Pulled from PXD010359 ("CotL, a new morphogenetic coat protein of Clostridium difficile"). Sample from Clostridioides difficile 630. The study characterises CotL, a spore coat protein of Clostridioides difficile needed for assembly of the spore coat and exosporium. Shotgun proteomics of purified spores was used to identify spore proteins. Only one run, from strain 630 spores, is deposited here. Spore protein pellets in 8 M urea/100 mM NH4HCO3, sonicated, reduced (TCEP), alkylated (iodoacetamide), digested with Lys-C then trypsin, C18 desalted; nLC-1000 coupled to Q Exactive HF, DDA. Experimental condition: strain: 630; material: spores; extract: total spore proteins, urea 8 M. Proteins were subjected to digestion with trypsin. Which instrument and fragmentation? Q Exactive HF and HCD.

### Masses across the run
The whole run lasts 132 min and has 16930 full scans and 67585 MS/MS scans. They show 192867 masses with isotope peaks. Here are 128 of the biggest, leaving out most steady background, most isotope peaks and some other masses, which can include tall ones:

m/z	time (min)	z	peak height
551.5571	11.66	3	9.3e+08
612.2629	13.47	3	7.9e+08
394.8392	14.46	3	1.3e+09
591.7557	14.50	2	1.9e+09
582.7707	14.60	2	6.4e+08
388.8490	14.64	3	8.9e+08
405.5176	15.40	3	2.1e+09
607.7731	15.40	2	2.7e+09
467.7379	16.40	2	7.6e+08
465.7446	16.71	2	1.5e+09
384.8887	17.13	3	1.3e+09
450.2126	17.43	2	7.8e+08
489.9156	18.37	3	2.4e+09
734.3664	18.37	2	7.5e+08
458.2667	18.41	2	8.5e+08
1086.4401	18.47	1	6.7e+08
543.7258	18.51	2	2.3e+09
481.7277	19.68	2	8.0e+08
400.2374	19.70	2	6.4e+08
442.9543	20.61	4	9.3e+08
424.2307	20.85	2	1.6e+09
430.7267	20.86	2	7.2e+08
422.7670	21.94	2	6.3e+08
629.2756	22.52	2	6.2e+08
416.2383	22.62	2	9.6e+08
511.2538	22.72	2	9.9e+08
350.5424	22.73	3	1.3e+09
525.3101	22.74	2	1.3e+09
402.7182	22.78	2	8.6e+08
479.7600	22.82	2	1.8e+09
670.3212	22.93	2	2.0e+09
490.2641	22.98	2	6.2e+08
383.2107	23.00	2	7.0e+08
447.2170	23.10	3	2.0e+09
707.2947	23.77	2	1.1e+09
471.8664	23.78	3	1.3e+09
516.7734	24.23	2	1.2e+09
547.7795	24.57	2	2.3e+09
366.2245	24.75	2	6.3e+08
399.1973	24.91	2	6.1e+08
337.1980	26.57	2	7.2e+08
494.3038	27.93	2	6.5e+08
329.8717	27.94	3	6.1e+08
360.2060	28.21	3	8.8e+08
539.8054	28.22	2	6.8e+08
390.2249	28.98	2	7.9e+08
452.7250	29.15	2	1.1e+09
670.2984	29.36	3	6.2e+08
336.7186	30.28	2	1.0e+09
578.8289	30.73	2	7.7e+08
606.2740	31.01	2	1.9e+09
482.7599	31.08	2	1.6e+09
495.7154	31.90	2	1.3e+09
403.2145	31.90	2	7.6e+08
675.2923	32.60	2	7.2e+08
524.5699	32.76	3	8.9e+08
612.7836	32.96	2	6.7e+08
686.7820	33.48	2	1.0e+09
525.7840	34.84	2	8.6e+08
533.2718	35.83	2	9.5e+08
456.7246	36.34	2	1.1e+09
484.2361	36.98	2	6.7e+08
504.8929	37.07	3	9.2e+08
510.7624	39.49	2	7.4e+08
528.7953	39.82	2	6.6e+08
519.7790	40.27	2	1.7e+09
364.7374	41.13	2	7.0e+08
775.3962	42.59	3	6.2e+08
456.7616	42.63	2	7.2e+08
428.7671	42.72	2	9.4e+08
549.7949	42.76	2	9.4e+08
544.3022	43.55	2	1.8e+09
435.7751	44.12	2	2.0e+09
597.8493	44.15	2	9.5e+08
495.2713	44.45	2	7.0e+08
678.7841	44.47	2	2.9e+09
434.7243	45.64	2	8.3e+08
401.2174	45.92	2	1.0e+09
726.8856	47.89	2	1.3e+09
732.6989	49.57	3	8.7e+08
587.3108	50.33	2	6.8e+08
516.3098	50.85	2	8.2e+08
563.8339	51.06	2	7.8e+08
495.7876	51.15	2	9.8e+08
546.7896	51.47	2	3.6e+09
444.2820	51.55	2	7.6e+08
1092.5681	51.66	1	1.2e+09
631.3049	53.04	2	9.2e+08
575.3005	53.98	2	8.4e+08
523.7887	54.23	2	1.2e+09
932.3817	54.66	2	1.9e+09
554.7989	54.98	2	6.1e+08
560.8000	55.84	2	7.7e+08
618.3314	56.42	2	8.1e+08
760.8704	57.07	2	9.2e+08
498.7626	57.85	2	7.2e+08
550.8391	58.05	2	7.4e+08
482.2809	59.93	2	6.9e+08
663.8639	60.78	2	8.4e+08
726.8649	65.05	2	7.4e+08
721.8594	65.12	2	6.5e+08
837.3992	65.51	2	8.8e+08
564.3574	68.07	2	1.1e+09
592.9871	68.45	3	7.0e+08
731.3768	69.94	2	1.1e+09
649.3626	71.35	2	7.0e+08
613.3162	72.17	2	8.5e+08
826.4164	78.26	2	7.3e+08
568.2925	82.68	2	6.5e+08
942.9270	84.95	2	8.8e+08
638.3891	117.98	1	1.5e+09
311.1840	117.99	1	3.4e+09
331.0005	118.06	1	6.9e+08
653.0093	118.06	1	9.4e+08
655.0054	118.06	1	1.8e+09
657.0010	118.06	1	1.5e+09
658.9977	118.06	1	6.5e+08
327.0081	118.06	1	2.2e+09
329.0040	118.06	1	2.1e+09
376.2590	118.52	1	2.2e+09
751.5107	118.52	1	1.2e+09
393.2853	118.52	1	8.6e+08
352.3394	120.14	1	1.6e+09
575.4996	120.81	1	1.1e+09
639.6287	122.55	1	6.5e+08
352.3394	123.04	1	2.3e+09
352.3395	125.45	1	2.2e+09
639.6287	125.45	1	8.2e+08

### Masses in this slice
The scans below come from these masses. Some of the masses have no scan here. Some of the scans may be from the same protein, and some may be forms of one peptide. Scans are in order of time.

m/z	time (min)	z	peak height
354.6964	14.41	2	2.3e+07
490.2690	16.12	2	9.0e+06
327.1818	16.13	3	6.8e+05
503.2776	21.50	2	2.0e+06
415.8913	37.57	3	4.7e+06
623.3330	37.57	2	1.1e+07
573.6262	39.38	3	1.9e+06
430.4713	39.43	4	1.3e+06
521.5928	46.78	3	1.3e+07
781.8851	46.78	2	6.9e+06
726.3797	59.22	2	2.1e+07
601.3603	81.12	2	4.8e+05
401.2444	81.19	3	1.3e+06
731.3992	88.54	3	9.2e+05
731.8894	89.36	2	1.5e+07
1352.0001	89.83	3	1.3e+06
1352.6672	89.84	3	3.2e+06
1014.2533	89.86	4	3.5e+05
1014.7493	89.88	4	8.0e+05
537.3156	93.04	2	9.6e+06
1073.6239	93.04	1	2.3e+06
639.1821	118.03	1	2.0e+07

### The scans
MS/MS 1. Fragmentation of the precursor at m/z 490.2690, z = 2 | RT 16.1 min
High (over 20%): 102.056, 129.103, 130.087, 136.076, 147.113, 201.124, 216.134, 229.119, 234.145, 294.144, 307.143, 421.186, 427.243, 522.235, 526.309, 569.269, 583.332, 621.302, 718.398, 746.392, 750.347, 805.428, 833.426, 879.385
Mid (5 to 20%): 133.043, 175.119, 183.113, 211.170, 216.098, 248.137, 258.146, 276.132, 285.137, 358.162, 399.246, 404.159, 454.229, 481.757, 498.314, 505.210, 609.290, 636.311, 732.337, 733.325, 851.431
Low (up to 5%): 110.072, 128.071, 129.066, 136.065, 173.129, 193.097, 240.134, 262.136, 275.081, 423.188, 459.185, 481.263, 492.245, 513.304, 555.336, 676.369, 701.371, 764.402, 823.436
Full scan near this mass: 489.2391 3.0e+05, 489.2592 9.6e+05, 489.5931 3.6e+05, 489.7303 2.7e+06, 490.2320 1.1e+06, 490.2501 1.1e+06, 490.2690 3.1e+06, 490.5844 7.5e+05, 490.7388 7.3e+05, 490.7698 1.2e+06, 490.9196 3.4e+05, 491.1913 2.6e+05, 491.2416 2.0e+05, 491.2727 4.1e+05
Peak identities: 147.11 -> y1 +K, 234.15 -> y2 +S, 454.23 -> y4 +GY, 823.44 -> y8, 427.24 -> b4, 526.31 -> b5 +V, 583.33 -> b6 +G, 746.39 -> b7 +Y, 833.43 -> b8 +S, 129.10 -> y1-H2O, 130.09 -> y1-NH3, 216.13 -> y2-H2O, 805.43 -> y8-H2O, 399.25 -> a4, 498.31 -> a5, 555.34 -> a6, 718.40 -> a7, 481.26 -> p-H2O^2, 481.76 -> p-NH3^2, 136.08 -> immonium Y
Rank 1: RGNVVGYSK
Posterior probability: 90%
Other candidates: none found
From: UPF0371 protein CD630_08980 (CD630_08980, Q18A92)
Likely interfering peptide: VEEVTNC[Carbamidomethyl]K, charge 2, m/z 489.73; its peaks: 229.12 -> b2, 307.14 -> y2, 358.16 -> b3, 421.19 -> y3, 522.24 -> y4, 621.30 -> y5, 750.35 -> y6, 879.39 -> y7

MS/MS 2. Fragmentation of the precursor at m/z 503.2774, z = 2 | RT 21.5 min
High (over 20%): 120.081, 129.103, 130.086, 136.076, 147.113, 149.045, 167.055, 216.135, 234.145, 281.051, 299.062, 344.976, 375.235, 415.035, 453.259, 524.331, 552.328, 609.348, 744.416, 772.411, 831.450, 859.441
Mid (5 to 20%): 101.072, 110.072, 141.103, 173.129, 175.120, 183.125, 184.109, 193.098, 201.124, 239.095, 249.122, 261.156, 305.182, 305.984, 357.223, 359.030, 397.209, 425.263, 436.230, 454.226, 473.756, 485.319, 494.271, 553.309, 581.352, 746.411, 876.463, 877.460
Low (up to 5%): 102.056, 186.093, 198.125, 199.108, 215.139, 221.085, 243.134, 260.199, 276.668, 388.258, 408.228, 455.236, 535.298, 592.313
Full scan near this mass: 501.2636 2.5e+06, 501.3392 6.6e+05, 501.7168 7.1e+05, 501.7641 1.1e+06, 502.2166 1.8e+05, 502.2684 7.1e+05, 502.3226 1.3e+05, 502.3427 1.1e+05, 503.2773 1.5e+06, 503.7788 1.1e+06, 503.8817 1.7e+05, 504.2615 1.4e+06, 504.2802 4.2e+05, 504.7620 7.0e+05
Compared with scan 1, this peptide measures about 26.02 Da heavier. The peaks in common include that scan's y1, y2 and y4. Shifted by that mass: scan 1's b4 to 453.26, b5 to 552.33, b6 to 609.35, b7 to 772.41, b8 to 859.44.
Peak identities: 147.11 -> y1 +K, 234.15 -> y2 +S, 397.21 -> y3 +Y, 454.23 -> y4 +G, 553.31 -> y5 +V, 183.13 -> b1 +[Delta:H(2)C(2)]-R, 453.26 -> b4 +GNV, 552.33 -> b5 +V, 276.67 -> b5^2, 609.35 -> b6 +G, 305.18 -> b6^2, 772.41 -> b7 +Y, 859.44 -> b8 +S, 129.10 -> y1-H2O, 130.09 -> y1-NH3, 216.14 -> y2-H2O, 436.23 -> b4-NH3, 535.30 -> b5-NH3, 592.31 -> b6-NH3, 425.26 -> a4, 524.33 -> a5, 581.35 -> a6, 744.42 -> a7, 831.45 -> a8, 494.27 -> p-H2O^2, 136.08 -> immonium Y
Rank 1: [Delta:H(2)C(2)]-RGNVVGYSK
Posterior probability: 80%
Other candidates: none found
From: UPF0371 protein CD630_08980 (CD630_08980, Q18A92), if the peptide is right

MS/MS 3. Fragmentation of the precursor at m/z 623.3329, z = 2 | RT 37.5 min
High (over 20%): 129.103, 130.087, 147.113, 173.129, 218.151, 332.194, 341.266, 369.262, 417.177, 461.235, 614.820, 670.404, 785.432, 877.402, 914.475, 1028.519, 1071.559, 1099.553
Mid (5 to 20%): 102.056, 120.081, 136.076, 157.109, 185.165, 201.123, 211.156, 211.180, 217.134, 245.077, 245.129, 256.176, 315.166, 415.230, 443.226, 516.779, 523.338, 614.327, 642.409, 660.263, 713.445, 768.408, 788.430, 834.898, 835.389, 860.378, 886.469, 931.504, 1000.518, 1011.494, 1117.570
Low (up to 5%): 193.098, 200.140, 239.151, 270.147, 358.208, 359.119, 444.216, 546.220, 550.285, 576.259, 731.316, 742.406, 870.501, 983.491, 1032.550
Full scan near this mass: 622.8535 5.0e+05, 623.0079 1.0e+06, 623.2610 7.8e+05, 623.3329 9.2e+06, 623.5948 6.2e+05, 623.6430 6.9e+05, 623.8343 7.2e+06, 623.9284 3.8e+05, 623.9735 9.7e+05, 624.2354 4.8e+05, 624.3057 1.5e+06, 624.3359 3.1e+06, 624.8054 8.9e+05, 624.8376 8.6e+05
Peak identities: 147.11 -> y1 +K, 218.15 -> y2 +A, 332.19 -> y3 +N, 461.24 -> y4 +E, 576.26 -> y5 +D, 877.40 -> y8 +PGF, 256.18 -> b2 +RV, 369.26 -> b3 +L, 523.34 -> b5 +PG, 670.40 -> b6 +F, 785.43 -> b7 +D, 914.48 -> b8 +E, 1028.52 -> b9 +N, 1099.55 -> b10 +A, 550.29 -> b10^2, 129.10 -> y1-H2O, 130.09 -> y1-NH3, 200.14 -> y2-H2O, 201.12 -> y2-NH3, 315.17 -> y3-NH3, 443.23 -> y4-H2O, 860.38 -> y8-NH3, 1071.56 -> y10-H2O, 239.15 -> b2-NH3, 768.41 -> b7-NH3, 1011.49 -> b9-NH3, 341.27 -> a3, 642.41 -> a6, 1000.52 -> a9, 614.33 -> p-H2O^2, 614.82 -> p-NH3^2, 245.08 -> int DE, 359.12 -> int DEN, 417.18 -> int PGFD, 546.22 -> int PGFDE, 660.26 -> int PGFDEN, 102.06 -> immonium E, 120.08 -> immonium F
Rank 1: RVLPGFDENAK
Posterior probability: 99%
Other candidates: none found
From: UPF0371 protein CD630_08980 (CD630_08980, Q18A92)

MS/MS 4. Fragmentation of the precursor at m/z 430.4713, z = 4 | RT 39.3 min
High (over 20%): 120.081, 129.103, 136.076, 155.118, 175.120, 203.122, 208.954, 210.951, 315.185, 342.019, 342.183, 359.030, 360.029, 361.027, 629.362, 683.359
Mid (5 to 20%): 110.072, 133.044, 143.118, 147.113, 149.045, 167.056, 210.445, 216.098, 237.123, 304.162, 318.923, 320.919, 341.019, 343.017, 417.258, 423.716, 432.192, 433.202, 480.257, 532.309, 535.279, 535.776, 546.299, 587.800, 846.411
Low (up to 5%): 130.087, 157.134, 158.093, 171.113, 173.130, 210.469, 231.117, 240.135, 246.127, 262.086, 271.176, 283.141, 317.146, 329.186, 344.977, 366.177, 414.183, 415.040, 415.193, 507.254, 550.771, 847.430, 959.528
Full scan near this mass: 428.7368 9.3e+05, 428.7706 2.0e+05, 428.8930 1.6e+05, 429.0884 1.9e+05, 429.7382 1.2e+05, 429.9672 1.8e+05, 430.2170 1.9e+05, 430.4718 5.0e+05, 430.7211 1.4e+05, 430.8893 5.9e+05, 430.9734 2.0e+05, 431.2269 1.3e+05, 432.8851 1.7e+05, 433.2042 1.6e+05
Peak identities: 175.12 -> y1 +R, 417.26 -> y3 +NK, 546.30 -> y4 +E, 683.36 -> y5 +H, 342.18 -> y5^2, 423.72 -> y6^2 +Y, 480.26 -> y7^2 +L, 587.80 -> y9^2 +SQ, 171.11 -> b2 +LG, 432.19 -> b4 +TC[Carbamidomethyl], 158.09 -> y1-NH3, 535.28 -> y8-H2O^2, 535.78 -> y8-NH3^2, 414.18 -> b4-H2O, 143.12 -> a2, 110.07 -> immonium H, 133.04 -> immonium C(cam), 136.08 -> immonium Y
Rank 1: LGTC[Carbamidomethyl]LSQLYHENKR
Posterior probability: 99%
Other candidates: none found
From: UPF0371 protein CD630_08980 (CD630_08980, Q18A92)

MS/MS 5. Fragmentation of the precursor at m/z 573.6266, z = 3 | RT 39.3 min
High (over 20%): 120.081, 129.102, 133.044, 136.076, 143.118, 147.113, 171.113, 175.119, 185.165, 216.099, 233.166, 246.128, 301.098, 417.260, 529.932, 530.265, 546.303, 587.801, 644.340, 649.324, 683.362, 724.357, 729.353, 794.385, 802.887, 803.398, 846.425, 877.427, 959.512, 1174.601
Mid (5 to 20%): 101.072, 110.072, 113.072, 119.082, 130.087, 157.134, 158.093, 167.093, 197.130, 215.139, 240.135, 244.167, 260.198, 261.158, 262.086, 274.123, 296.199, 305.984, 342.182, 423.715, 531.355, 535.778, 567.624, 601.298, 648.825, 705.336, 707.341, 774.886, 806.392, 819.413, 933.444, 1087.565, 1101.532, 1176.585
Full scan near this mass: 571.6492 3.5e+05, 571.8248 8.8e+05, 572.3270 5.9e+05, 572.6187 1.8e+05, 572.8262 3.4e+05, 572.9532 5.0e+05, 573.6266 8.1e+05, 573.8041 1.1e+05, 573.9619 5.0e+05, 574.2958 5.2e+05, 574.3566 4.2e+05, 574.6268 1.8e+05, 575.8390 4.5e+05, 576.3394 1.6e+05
Same neutral mass as scan 4, in a different charge state and at about the same time. Recurring here: scan 4's b2, y1, y3, y4, y5, y5^2, y6^2 and y9^2.
Peak identities: 175.12 -> y1 +R, 417.26 -> y3 +NK, 546.30 -> y4 +E, 683.36 -> y5 +H, 342.18 -> y5^2, 846.43 -> y6 +Y, 423.72 -> y6^2, 959.51 -> y7 +L, 1087.57 -> y8 +Q, 1174.60 -> y9 +S, 587.80 -> y9^2, 644.34 -> y10^2 +L, 724.36 -> y11^2 +C[Carbamidomethyl], 774.89 -> y12^2 +T, 803.40 -> y13^2 +G, 171.11 -> b2 +LG, 158.09 -> y1-NH3, 535.78 -> y8-NH3^2, 794.39 -> y13-H2O^2, 143.12 -> a2, 244.17 -> a3, 567.62 -> p-H2O^3, 216.10 -> int SQ, 246.13 -> int C[Carbamidomethyl]L-CO, 262.09 -> int TC[Carbamidomethyl], 274.12 -> int C[Carbamidomethyl]L, 101.07 -> immonium Q, 110.07 -> immonium H, 133.04 -> immonium C(cam), 136.08 -> immonium Y
Rank 1: LGTC[Carbamidomethyl]LSQLYHENKR
Posterior probability: 99%
Other candidates: none found
From: UPF0371 protein CD630_08980 (CD630_08980, Q18A92)

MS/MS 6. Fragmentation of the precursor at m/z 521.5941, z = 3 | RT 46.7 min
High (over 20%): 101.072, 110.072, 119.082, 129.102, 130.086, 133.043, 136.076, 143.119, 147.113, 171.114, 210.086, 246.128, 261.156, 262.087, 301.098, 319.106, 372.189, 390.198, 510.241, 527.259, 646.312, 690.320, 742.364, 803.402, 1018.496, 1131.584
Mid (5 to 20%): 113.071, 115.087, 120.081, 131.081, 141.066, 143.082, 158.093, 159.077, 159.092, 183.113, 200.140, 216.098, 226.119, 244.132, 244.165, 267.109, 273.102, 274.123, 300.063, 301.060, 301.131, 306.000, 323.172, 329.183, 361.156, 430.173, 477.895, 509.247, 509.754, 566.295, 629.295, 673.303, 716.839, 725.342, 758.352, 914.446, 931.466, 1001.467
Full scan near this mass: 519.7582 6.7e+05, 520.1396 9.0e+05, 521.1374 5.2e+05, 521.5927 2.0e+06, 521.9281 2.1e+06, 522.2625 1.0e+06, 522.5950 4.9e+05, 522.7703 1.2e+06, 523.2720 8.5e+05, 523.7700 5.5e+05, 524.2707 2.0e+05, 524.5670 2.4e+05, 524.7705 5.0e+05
Relative to scan 4, this peptide measures about 156.10 Da lighter. The peaks in common include that scan's b2. Shifted by that mass, divided by the ion's charge: scan 4's y3 to 261.16 (y2 here), y4 to 390.20 (y3 here), y5 to 527.26 (y4 here), y9^2 to 509.75 (y8^2 here).
Peak identities: 147.11 -> y1 +K, 261.16 -> y2 +N, 131.08 -> y2^2, 390.20 -> y3 +E, 527.26 -> y4 +H, 690.32 -> y5 +Y, 803.40 -> y6 +L, 931.47 -> y7 +Q, 1018.50 -> y8 +S, 509.75 -> y8^2, 1131.58 -> y9 +L, 566.30 -> y9^2, 646.31 -> y10^2 +C[Carbamidomethyl], 725.34 -> y12^2 +GT, 171.11 -> b2 +LG, 129.10 -> y1-H2O, 130.09 -> y1-NH3, 244.13 -> y2-NH3, 372.19 -> y3-H2O, 509.25 -> y4-H2O, 673.30 -> y5-NH3, 914.45 -> y7-NH3, 1001.47 -> y8-NH3, 716.84 -> y12-NH3^2, 742.36 -> b7-H2O, 143.12 -> a2, 244.17 -> a3, 141.07 -> int GT-H2O, 159.08 -> int GT, 216.10 -> int SQ, 246.13 -> int C[Carbamidomethyl]L-CO, 262.09 -> int TC[Carbamidomethyl], 267.11 -> int HE, 274.12 -> int C[Carbamidomethyl]L, 301.10 -> int GTC[Carbamidomethyl]-H2O, 301.13 -> int YH, 319.11 -> int GTC[Carbamidomethyl], 329.18 -> int LSQ, 361.16 -> int C[Carbamidomethyl]LS, 430.17 -> int YHE, 101.07 -> immonium Q, 110.07 -> immonium H, 133.04 -> immonium C(cam), 136.08 -> immonium Y
Rank 1: LGTC[Carbamidomethyl]LSQLYHENK
Posterior probability: 99%
Other candidates: none found
From: UPF0371 protein CD630_08980 (CD630_08980, Q18A92)

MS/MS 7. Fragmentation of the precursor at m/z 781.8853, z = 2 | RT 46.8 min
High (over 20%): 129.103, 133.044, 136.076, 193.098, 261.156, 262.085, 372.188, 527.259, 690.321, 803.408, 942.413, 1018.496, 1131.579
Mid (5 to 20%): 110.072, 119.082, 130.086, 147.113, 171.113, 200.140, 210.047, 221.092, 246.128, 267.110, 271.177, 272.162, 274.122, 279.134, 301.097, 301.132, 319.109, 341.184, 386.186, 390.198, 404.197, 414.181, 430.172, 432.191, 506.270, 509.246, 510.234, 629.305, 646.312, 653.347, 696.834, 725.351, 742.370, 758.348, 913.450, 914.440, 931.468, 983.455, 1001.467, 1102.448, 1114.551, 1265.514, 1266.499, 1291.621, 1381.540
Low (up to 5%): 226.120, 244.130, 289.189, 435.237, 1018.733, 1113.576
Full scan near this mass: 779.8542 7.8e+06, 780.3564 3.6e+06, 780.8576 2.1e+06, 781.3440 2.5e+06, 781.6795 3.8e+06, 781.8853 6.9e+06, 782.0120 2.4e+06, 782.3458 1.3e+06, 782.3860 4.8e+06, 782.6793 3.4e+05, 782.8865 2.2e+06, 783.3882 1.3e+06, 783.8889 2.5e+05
Same neutral mass as scan 6, at another charge and at about the same time. Shared peaks include that scan's y4, y5, y6, y7, y8, y9, y10^2 and y12^2.
Peak identities: 147.11 -> y1 +K, 261.16 -> y2 +N, 390.20 -> y3 +E, 527.26 -> y4 +H, 690.32 -> y5 +Y, 803.41 -> y6 +L, 931.47 -> y7 +Q, 1018.50 -> y8 +S, 1131.58 -> y9 +L, 1291.62 -> y10 +C[Carbamidomethyl], 646.31 -> y10^2, 696.83 -> y11^2 +T, 725.35 -> y12^2 +G, 171.11 -> b2 +LG, 272.16 -> b3 +T, 432.19 -> b4 +C[Carbamidomethyl], 129.10 -> y1-H2O, 130.09 -> y1-NH3, 244.13 -> y2-NH3, 372.19 -> y3-H2O, 509.25 -> y4-H2O, 510.23 -> y4-NH3, 913.45 -> y7-H2O, 914.44 -> y7-NH3, 1001.47 -> y8-NH3, 1113.58 -> y9-H2O, 1114.55 -> y9-NH3, 414.18 -> b4-H2O, 404.20 -> a4, 246.13 -> int C[Carbamidomethyl]L-CO, 262.09 -> int TC[Carbamidomethyl], 267.11 -> int HE, 274.12 -> int C[Carbamidomethyl]L, 301.10 -> int GTC[Carbamidomethyl]-H2O, 301.13 -> int YH, 319.11 -> int GTC[Carbamidomethyl], 430.17 -> int YHE, 110.07 -> immonium H, 133.04 -> immonium C(cam), 136.08 -> immonium Y
Rank 1: LGTC[Carbamidomethyl]LSQLYHENK
Posterior probability: 99%
Other candidates: none found
From: UPF0371 protein CD630_08980 (CD630_08980, Q18A92)

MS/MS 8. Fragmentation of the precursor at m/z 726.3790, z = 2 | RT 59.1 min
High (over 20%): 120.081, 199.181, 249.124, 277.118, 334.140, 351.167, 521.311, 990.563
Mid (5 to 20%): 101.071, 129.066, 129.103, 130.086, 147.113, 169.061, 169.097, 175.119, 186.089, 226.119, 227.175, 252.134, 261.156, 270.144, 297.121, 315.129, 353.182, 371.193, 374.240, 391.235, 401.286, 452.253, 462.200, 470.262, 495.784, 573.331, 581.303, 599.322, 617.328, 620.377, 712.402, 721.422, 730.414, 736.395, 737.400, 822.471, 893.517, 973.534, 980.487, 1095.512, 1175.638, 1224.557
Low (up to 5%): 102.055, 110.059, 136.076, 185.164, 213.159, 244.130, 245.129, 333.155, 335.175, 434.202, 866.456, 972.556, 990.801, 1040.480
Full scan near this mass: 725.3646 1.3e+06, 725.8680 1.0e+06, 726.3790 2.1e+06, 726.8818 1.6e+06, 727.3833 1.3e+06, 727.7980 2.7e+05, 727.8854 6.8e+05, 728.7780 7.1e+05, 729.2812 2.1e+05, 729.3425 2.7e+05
Peak identities: 147.11 -> y1 +K, 261.16 -> y2 +N, 374.24 -> y3 +I, 521.31 -> y4 +F, 620.38 -> y5 +V, 721.42 -> y6 +T, 822.47 -> y7 +T, 893.52 -> y8 +A, 990.56 -> y9 +P, 495.78 -> y9^2, 1175.64 -> y11 +GQ, 277.12 -> b2 +FE, 334.14 -> b3 +G, 462.20 -> b4 +Q, 129.10 -> y1-H2O, 130.09 -> y1-NH3, 244.13 -> y2-NH3, 972.56 -> y9-H2O, 973.53 -> y9-NH3, 249.12 -> a2, 434.20 -> a4, 169.10 -> int PA, 186.09 -> int GQ, 226.12 -> int QP, 252.13 -> int PAT-H2O, 270.14 -> int PAT, 297.12 -> int EGQ-H2O, 315.13 -> int EGQ, 371.19 -> int PATT, 470.26 -> int PATTV, 617.33 -> int PATTVF, 101.07 -> immonium Q, 102.06 -> immonium E, 120.08 -> immonium F
Rank 1: FEGQPATTVFINK
Posterior probability: 99%
Other candidates: none found
From: UPF0371 protein CD630_08980 (CD630_08980, Q18A92)

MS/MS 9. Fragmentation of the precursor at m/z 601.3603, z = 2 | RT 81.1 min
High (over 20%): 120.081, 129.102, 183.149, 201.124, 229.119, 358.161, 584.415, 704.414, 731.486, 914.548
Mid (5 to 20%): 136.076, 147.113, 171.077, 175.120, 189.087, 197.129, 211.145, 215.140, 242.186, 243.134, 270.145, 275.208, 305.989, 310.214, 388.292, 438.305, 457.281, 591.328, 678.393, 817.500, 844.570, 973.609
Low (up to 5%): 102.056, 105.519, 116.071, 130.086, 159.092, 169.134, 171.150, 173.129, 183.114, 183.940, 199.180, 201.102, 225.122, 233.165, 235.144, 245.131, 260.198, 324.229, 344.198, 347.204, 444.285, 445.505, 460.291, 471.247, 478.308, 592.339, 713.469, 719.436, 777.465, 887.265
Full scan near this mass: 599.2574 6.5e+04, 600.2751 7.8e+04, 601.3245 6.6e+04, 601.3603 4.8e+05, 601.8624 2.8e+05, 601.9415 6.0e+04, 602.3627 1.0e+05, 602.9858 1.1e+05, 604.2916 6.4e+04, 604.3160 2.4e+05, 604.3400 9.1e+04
Peak identities: 147.11 -> y1 +K, 275.21 -> y2 +K, 388.29 -> y3 +L, 584.42 -> y5 +PV, 731.49 -> y6 +F, 844.57 -> y7 +L, 973.61 -> y8 +E, 229.12 -> b2 +DL, 358.16 -> b3 +E, 471.25 -> b4 +L, 129.10 -> y1-H2O, 130.09 -> y1-NH3, 478.31 -> y8-H2O^2, 201.12 -> a2, 169.13 -> int PV-CO, 197.13 -> int PV, 215.14 -> int LE-CO, 225.12 -> int LE-H2O, 242.19 -> int LK, 243.13 -> int LE, 245.13 -> int FP, 310.21 -> int PVL, 344.20 -> int FPV, 438.31 -> int PVLK, 457.28 -> int LFPV, 102.06 -> immonium E, 120.08 -> immonium F
Rank 1: DLELFPVLKK
Posterior probability: 99%
Other candidates: none found
From: UPF0371 protein CD630_08980 (CD630_08980, Q18A92)
Likely interfering peptide: STVPIIMLTAR, charge 2, m/z 601.35; its peaks: 175.12 -> y1, 189.09 -> b2, 347.20 -> y3, 460.29 -> y4, 591.33 -> y5, 704.41 -> y6, 817.50 -> y7, 914.55 -> y8

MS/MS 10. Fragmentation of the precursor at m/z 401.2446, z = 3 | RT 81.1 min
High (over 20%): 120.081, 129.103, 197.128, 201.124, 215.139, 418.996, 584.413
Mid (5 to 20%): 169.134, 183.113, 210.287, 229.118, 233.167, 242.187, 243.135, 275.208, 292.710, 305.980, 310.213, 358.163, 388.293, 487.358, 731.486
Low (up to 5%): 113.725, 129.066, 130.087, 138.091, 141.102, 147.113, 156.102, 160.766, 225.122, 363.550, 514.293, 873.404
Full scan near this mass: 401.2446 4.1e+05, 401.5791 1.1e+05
Same neutral mass as scan 9, in a different charge state and at about the same time. Recurring here: that scan's b2, b3, y1, y2, y3, y5 and y6.
Peak identities: 147.11 -> y1 +K, 275.21 -> y2 +K, 388.29 -> y3 +L, 487.36 -> y4 +V, 584.41 -> y5 +P, 292.71 -> y5^2, 731.49 -> y6 +F, 229.12 -> b2 +DL, 358.16 -> b3 +E, 129.10 -> y1-H2O, 130.09 -> y1-NH3, 201.12 -> a2, 169.13 -> int PV-CO, 197.13 -> int PV, 215.14 -> int LE-CO, 225.12 -> int LE-H2O, 242.19 -> int LK, 243.14 -> int LE, 310.21 -> int PVL, 120.08 -> immonium F
Rank 1: DLELFPVLKK
Posterior probability: 99%
Other candidates: none found
From: UPF0371 protein CD630_08980 (CD630_08980, Q18A92)

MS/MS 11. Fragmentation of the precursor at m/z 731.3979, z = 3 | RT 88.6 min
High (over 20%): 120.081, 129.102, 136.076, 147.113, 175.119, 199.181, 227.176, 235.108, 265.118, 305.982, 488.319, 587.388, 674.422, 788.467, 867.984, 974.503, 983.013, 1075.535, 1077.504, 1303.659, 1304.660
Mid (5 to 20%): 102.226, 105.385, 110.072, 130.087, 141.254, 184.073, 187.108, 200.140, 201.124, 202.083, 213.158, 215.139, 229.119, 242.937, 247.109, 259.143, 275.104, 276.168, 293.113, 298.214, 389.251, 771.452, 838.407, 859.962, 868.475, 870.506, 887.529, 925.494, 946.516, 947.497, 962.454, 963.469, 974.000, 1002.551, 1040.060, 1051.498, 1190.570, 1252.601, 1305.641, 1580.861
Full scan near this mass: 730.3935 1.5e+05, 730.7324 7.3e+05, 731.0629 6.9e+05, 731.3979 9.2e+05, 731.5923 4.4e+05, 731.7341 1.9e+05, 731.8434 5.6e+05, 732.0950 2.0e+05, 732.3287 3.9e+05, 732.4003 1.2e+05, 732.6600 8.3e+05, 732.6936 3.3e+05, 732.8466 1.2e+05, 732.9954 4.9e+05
Peak identities: 175.12 -> y1 +R, 276.17 -> y2 +T, 389.25 -> y3 +I, 488.32 -> y4 +V, 587.39 -> y5 +V, 674.42 -> y6 +S, 788.47 -> y7 +N, 887.53 -> y8 +V, 1002.55 -> y9 +D, 227.18 -> b2 +LI, 946.52 -> b8, 1075.54 -> b9 +E, 1303.66 -> b11 +LD, 259.14 -> y2-NH3, 870.51 -> y8-NH3, 974.00 -> y17-NH3^2, 199.18 -> a2, 184.07 -> int NS-H2O, 187.11 -> int SV, 201.12 -> int ID-CO, 202.08 -> int NS, 213.16 -> int VI, 215.14 -> int IT, 229.12 -> int ID, 265.12 -> int YE-CO, 275.10 -> int YE-H2O, 293.11 -> int YE, 136.08 -> immonium Y, 974.50 -> y17-NH3^2 isotope, 1304.66 -> b11 isotope
Rank 1: LIDDLRGYELDVNSVVITR picked at isotope +2
Posterior probability: 99%
Other candidates: none found
From: UPF0371 protein CD630_08980 (CD630_08980, Q18A92)

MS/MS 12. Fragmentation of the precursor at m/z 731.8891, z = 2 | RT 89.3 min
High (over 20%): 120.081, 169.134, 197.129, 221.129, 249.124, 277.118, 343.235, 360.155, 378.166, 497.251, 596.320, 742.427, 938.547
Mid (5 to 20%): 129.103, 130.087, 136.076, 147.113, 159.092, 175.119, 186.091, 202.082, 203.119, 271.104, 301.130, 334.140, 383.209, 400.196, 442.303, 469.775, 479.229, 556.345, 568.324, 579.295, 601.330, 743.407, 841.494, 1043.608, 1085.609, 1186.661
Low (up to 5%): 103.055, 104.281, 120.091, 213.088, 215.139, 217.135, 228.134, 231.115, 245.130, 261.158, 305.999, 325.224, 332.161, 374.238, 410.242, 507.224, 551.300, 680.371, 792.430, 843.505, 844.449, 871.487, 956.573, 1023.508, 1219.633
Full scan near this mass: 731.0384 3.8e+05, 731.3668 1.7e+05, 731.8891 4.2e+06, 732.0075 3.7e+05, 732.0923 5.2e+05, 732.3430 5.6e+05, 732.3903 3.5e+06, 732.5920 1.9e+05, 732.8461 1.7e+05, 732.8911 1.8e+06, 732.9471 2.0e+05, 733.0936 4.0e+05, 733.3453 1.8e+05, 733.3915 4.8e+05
Peak identities: 147.11 -> y1 +K, 343.24 -> y3 +PV, 442.30 -> y4 +V, 556.35 -> y5 +N, 742.43 -> y6 +W, 841.49 -> y7 +V, 938.55 -> y8 +P, 469.78 -> y8^2, 1085.61 -> y9 +F, 1186.66 -> y10 +T, 277.12 -> b2 +FE, 378.17 -> b3 +T, 129.10 -> y1-H2O, 130.09 -> y1-NH3, 325.22 -> y3-H2O, 360.16 -> b3-H2O, 507.22 -> b4-H2O, 249.12 -> a2, 169.13 -> int PV-CO, 197.13 -> int PV, 217.14 -> int FP-CO, 245.13 -> int FP, 301.13 -> int WN, 383.21 -> int PVW, 400.20 -> int VWN, 410.24 -> int NVPV, 497.25 -> int PVWN, 596.32 -> int PVWNV, 120.08 -> immonium F, 159.09 -> immonium W
Rank 1: FETFPVWNVPVK
Posterior probability: 99%
Other candidates: none found
From: UPF0371 protein CD630_08980 (CD630_08980, Q18A92)

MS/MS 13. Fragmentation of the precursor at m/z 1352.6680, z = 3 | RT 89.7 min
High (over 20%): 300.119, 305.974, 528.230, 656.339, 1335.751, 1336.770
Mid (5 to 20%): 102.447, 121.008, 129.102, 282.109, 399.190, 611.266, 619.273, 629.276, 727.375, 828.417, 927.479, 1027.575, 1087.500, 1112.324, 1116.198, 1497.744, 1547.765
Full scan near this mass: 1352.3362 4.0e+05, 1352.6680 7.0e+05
Peak identities: 656.34 -> y7, 727.38 -> y8 +A, 828.42 -> y9 +T, 927.48 -> y10 +V, 1335.75 -> y14, 619.27 -> b6, 129.10 -> y1-H2O, 1027.58 -> y20-NH3^2, 282.11 -> int PSD-H2O, 300.12 -> int PSD, 399.19 -> int PSDV, 528.23 -> int PSDVE, 629.28 -> int PSDVET
Rank 1: GYPSDVETIVSDEGYGANEYIETTKPIVVVTAPGPNSGK picked at isotope +2
Posterior probability: 50%
Other candidates: GYPSDVETIVSDEGYGAN[Deamidated]EYIETTKPIVVVTAPGPNSGK picked at isotope +1 (10%)
From: UPF0371 protein CD630_08980 (CD630_08980, Q18A92), if the peptide is right

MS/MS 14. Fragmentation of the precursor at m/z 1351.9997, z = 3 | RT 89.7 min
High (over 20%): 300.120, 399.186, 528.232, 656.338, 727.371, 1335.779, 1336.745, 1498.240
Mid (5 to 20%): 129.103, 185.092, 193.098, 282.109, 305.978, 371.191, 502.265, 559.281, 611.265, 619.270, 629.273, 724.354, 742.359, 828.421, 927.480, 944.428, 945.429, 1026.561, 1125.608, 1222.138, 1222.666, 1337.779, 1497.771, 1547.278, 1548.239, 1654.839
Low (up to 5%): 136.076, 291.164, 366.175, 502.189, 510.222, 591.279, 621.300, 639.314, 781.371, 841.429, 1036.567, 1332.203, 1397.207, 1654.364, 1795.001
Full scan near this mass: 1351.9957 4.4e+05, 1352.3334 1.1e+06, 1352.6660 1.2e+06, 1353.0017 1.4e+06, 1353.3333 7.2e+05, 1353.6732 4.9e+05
Peak identities: 291.16 -> y3 +SGK, 502.27 -> y5 +PN, 559.28 -> y6 +G, 656.34 -> y7 +P, 727.37 -> y8 +A, 828.42 -> y9 +T, 927.48 -> y10 +V, 1026.56 -> y11 +V, 1125.61 -> y12 +V, 1335.78 -> y14 +PI, 1795.00 -> y18, 619.27 -> b6, 129.10 -> y1-H2O, 639.31 -> y7-NH3, 502.19 -> b5-H2O, 944.43 -> b9-H2O, 193.10 -> a2, 591.28 -> a6, 282.11 -> int PSD-H2O, 300.12 -> int PSD, 366.18 -> int PGPN, 399.19 -> int PSDV, 528.23 -> int PSDVE, 629.27 -> int PSDVET, 136.08 -> immonium Y
Rank 1: GYPSDVETIVSDEGYGANEYIETTKPIVVVTAPGPNSGK
Posterior probability: 90%
Other candidates: none found
From: UPF0371 protein CD630_08980 (CD630_08980, Q18A92)

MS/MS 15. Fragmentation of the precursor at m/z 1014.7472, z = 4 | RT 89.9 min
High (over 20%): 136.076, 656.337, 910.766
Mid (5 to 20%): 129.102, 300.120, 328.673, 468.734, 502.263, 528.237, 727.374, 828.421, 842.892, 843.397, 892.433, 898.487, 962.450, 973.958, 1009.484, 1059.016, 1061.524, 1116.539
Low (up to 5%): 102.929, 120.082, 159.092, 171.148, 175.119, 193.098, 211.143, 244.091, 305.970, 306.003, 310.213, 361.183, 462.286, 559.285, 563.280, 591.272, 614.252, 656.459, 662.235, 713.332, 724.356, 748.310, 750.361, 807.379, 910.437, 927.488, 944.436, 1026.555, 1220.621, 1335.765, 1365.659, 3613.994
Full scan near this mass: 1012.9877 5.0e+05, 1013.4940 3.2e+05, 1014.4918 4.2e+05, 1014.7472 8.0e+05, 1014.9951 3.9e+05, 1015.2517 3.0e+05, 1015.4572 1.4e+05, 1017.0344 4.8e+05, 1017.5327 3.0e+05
Peak identities: 502.26 -> y5, 559.29 -> y6 +G, 656.34 -> y7 +P, 328.67 -> y7^2, 727.37 -> y8 +A, 828.42 -> y9 +T, 927.49 -> y10 +V, 1026.56 -> y11 +V, 1335.77 -> y14 +PIV, 748.31 -> b7, 962.45 -> b9 +TI, 1061.52 -> b10 +V, 129.10 -> y1-H2O, 944.44 -> b9-H2O, 193.10 -> a2, 211.14 -> int PI, 244.09 -> int GAN[Deamidated], 300.12 -> int PSD, 310.21 -> int PIV, 136.08 -> immonium Y
Rank 1: GYPSDVETIVSDEGYGAN[Deamidated]EYIETTKPIVVVTAPGPNSGK picked at isotope +1
Posterior probability: 70%
Other candidates: GYPSDVETIVSDEGYGANEYIETTKPIVVVTAPGPNSGK picked at isotope +2 (20%)
From: UPF0371 protein CD630_08980 (CD630_08980, Q18A92)

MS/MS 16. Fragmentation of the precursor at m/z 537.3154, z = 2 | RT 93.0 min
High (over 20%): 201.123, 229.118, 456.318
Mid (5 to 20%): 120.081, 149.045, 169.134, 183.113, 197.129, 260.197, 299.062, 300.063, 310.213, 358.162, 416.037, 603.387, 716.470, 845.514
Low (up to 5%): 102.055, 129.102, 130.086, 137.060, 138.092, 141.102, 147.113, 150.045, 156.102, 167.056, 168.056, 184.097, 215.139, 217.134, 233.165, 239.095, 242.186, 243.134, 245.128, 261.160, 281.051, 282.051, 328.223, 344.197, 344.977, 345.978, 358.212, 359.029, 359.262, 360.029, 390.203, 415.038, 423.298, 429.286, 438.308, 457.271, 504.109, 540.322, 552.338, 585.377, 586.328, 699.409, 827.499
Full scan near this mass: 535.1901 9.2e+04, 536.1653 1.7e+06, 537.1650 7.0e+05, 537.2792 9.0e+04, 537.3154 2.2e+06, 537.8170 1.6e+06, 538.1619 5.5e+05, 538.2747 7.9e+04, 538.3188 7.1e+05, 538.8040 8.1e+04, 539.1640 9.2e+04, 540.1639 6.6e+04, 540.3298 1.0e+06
Against scan 9, the neutral mass is about 128.09 Da lighter. Shared peaks include scan 9's b2, b3 and y1. Moved by the same mass: that scan's y3 to 260.20 (y2 here), y5 to 456.32 (y4 here), y6 to 603.39 (y5 here), y7 to 716.47 (y6 here), y8 to 845.51 (y7 here).
Peak identities: 147.11 -> y1 +K, 260.20 -> y2 +L, 359.26 -> y3 +V, 456.32 -> y4 +P, 603.39 -> y5 +F, 716.47 -> y6 +L, 845.51 -> y7 +E, 229.12 -> b2 +DL, 358.16 -> b3 +E, 129.10 -> y1-H2O, 130.09 -> y1-NH3, 242.19 -> y2-H2O, 438.31 -> y4-H2O, 827.50 -> y7-H2O, 201.12 -> a2, 169.13 -> int PV-CO, 197.13 -> int PV, 215.14 -> int LE-CO, 217.13 -> int FP-CO, 233.17 -> int LF-CO, 243.13 -> int LE, 245.13 -> int FP, 261.16 -> int LF, 310.21 -> int PVL, 344.20 -> int FPV, 358.21 -> int LFP, 390.20 -> int ELF, 102.06 -> immonium E, 120.08 -> immonium F
Rank 1: DLELFPVLK
Posterior probability: 99%
Other candidates: none found
From: UPF0371 protein CD630_08980 (CD630_08980, Q18A92)

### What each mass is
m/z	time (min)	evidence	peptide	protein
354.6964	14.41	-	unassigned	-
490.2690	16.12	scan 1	RGNVVGYSK	CD630_08980
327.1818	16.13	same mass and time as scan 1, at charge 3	RGNVVGYSK	CD630_08980
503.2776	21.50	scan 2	[Delta:H(2)C(2)]-RGNVVGYSK (uncertain)	CD630_08980, if the peptide is right
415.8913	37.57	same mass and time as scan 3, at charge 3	RVLPGFDENAK	CD630_08980
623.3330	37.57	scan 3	RVLPGFDENAK	CD630_08980
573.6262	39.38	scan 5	LGTC[Carbamidomethyl]LSQLYHENKR	CD630_08980
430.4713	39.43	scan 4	LGTC[Carbamidomethyl]LSQLYHENKR	CD630_08980
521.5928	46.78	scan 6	LGTC[Carbamidomethyl]LSQLYHENK	CD630_08980
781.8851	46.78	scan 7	LGTC[Carbamidomethyl]LSQLYHENK	CD630_08980
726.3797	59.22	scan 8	FEGQPATTVFINK	CD630_08980
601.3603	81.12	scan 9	DLELFPVLKK	CD630_08980
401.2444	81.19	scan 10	DLELFPVLKK	CD630_08980
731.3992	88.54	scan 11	LIDDLRGYELDVNSVVITR picked at isotope +2	CD630_08980
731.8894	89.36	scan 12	FETFPVWNVPVK	CD630_08980
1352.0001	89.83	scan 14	GYPSDVETIVSDEGYGANEYIETTKPIVVVTAPGPNSGK	CD630_08980
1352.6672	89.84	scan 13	GYPSDVETIVSDEGYGANEYIETTKPIVVVTAPGPNSGK picked at isotope +2 (uncertain)	CD630_08980, if the peptide is right
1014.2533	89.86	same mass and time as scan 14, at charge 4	GYPSDVETIVSDEGYGANEYIETTKPIVVVTAPGPNSGK	CD630_08980
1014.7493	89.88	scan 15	GYPSDVETIVSDEGYGAN[Deamidated]EYIETTKPIVVVTAPGPNSGK picked at isotope +1 (uncertain)	CD630_08980
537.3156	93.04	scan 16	DLELFPVLK	CD630_08980
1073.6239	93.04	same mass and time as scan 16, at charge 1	DLELFPVLK	CD630_08980
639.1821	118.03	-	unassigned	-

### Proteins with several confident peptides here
- Scans 1, 3, 4, 5, 6, 7, 8, 9, 10, 11, 12, 14, 15 and 16: 10 peptides of UPF0371 protein CD630_08980 (CD630_08980, Q18A92). These scans cover residues 44-54, 96-127, 143-215 and 253-262 of its 501 residues. Scans 2 and 13 may belong here too.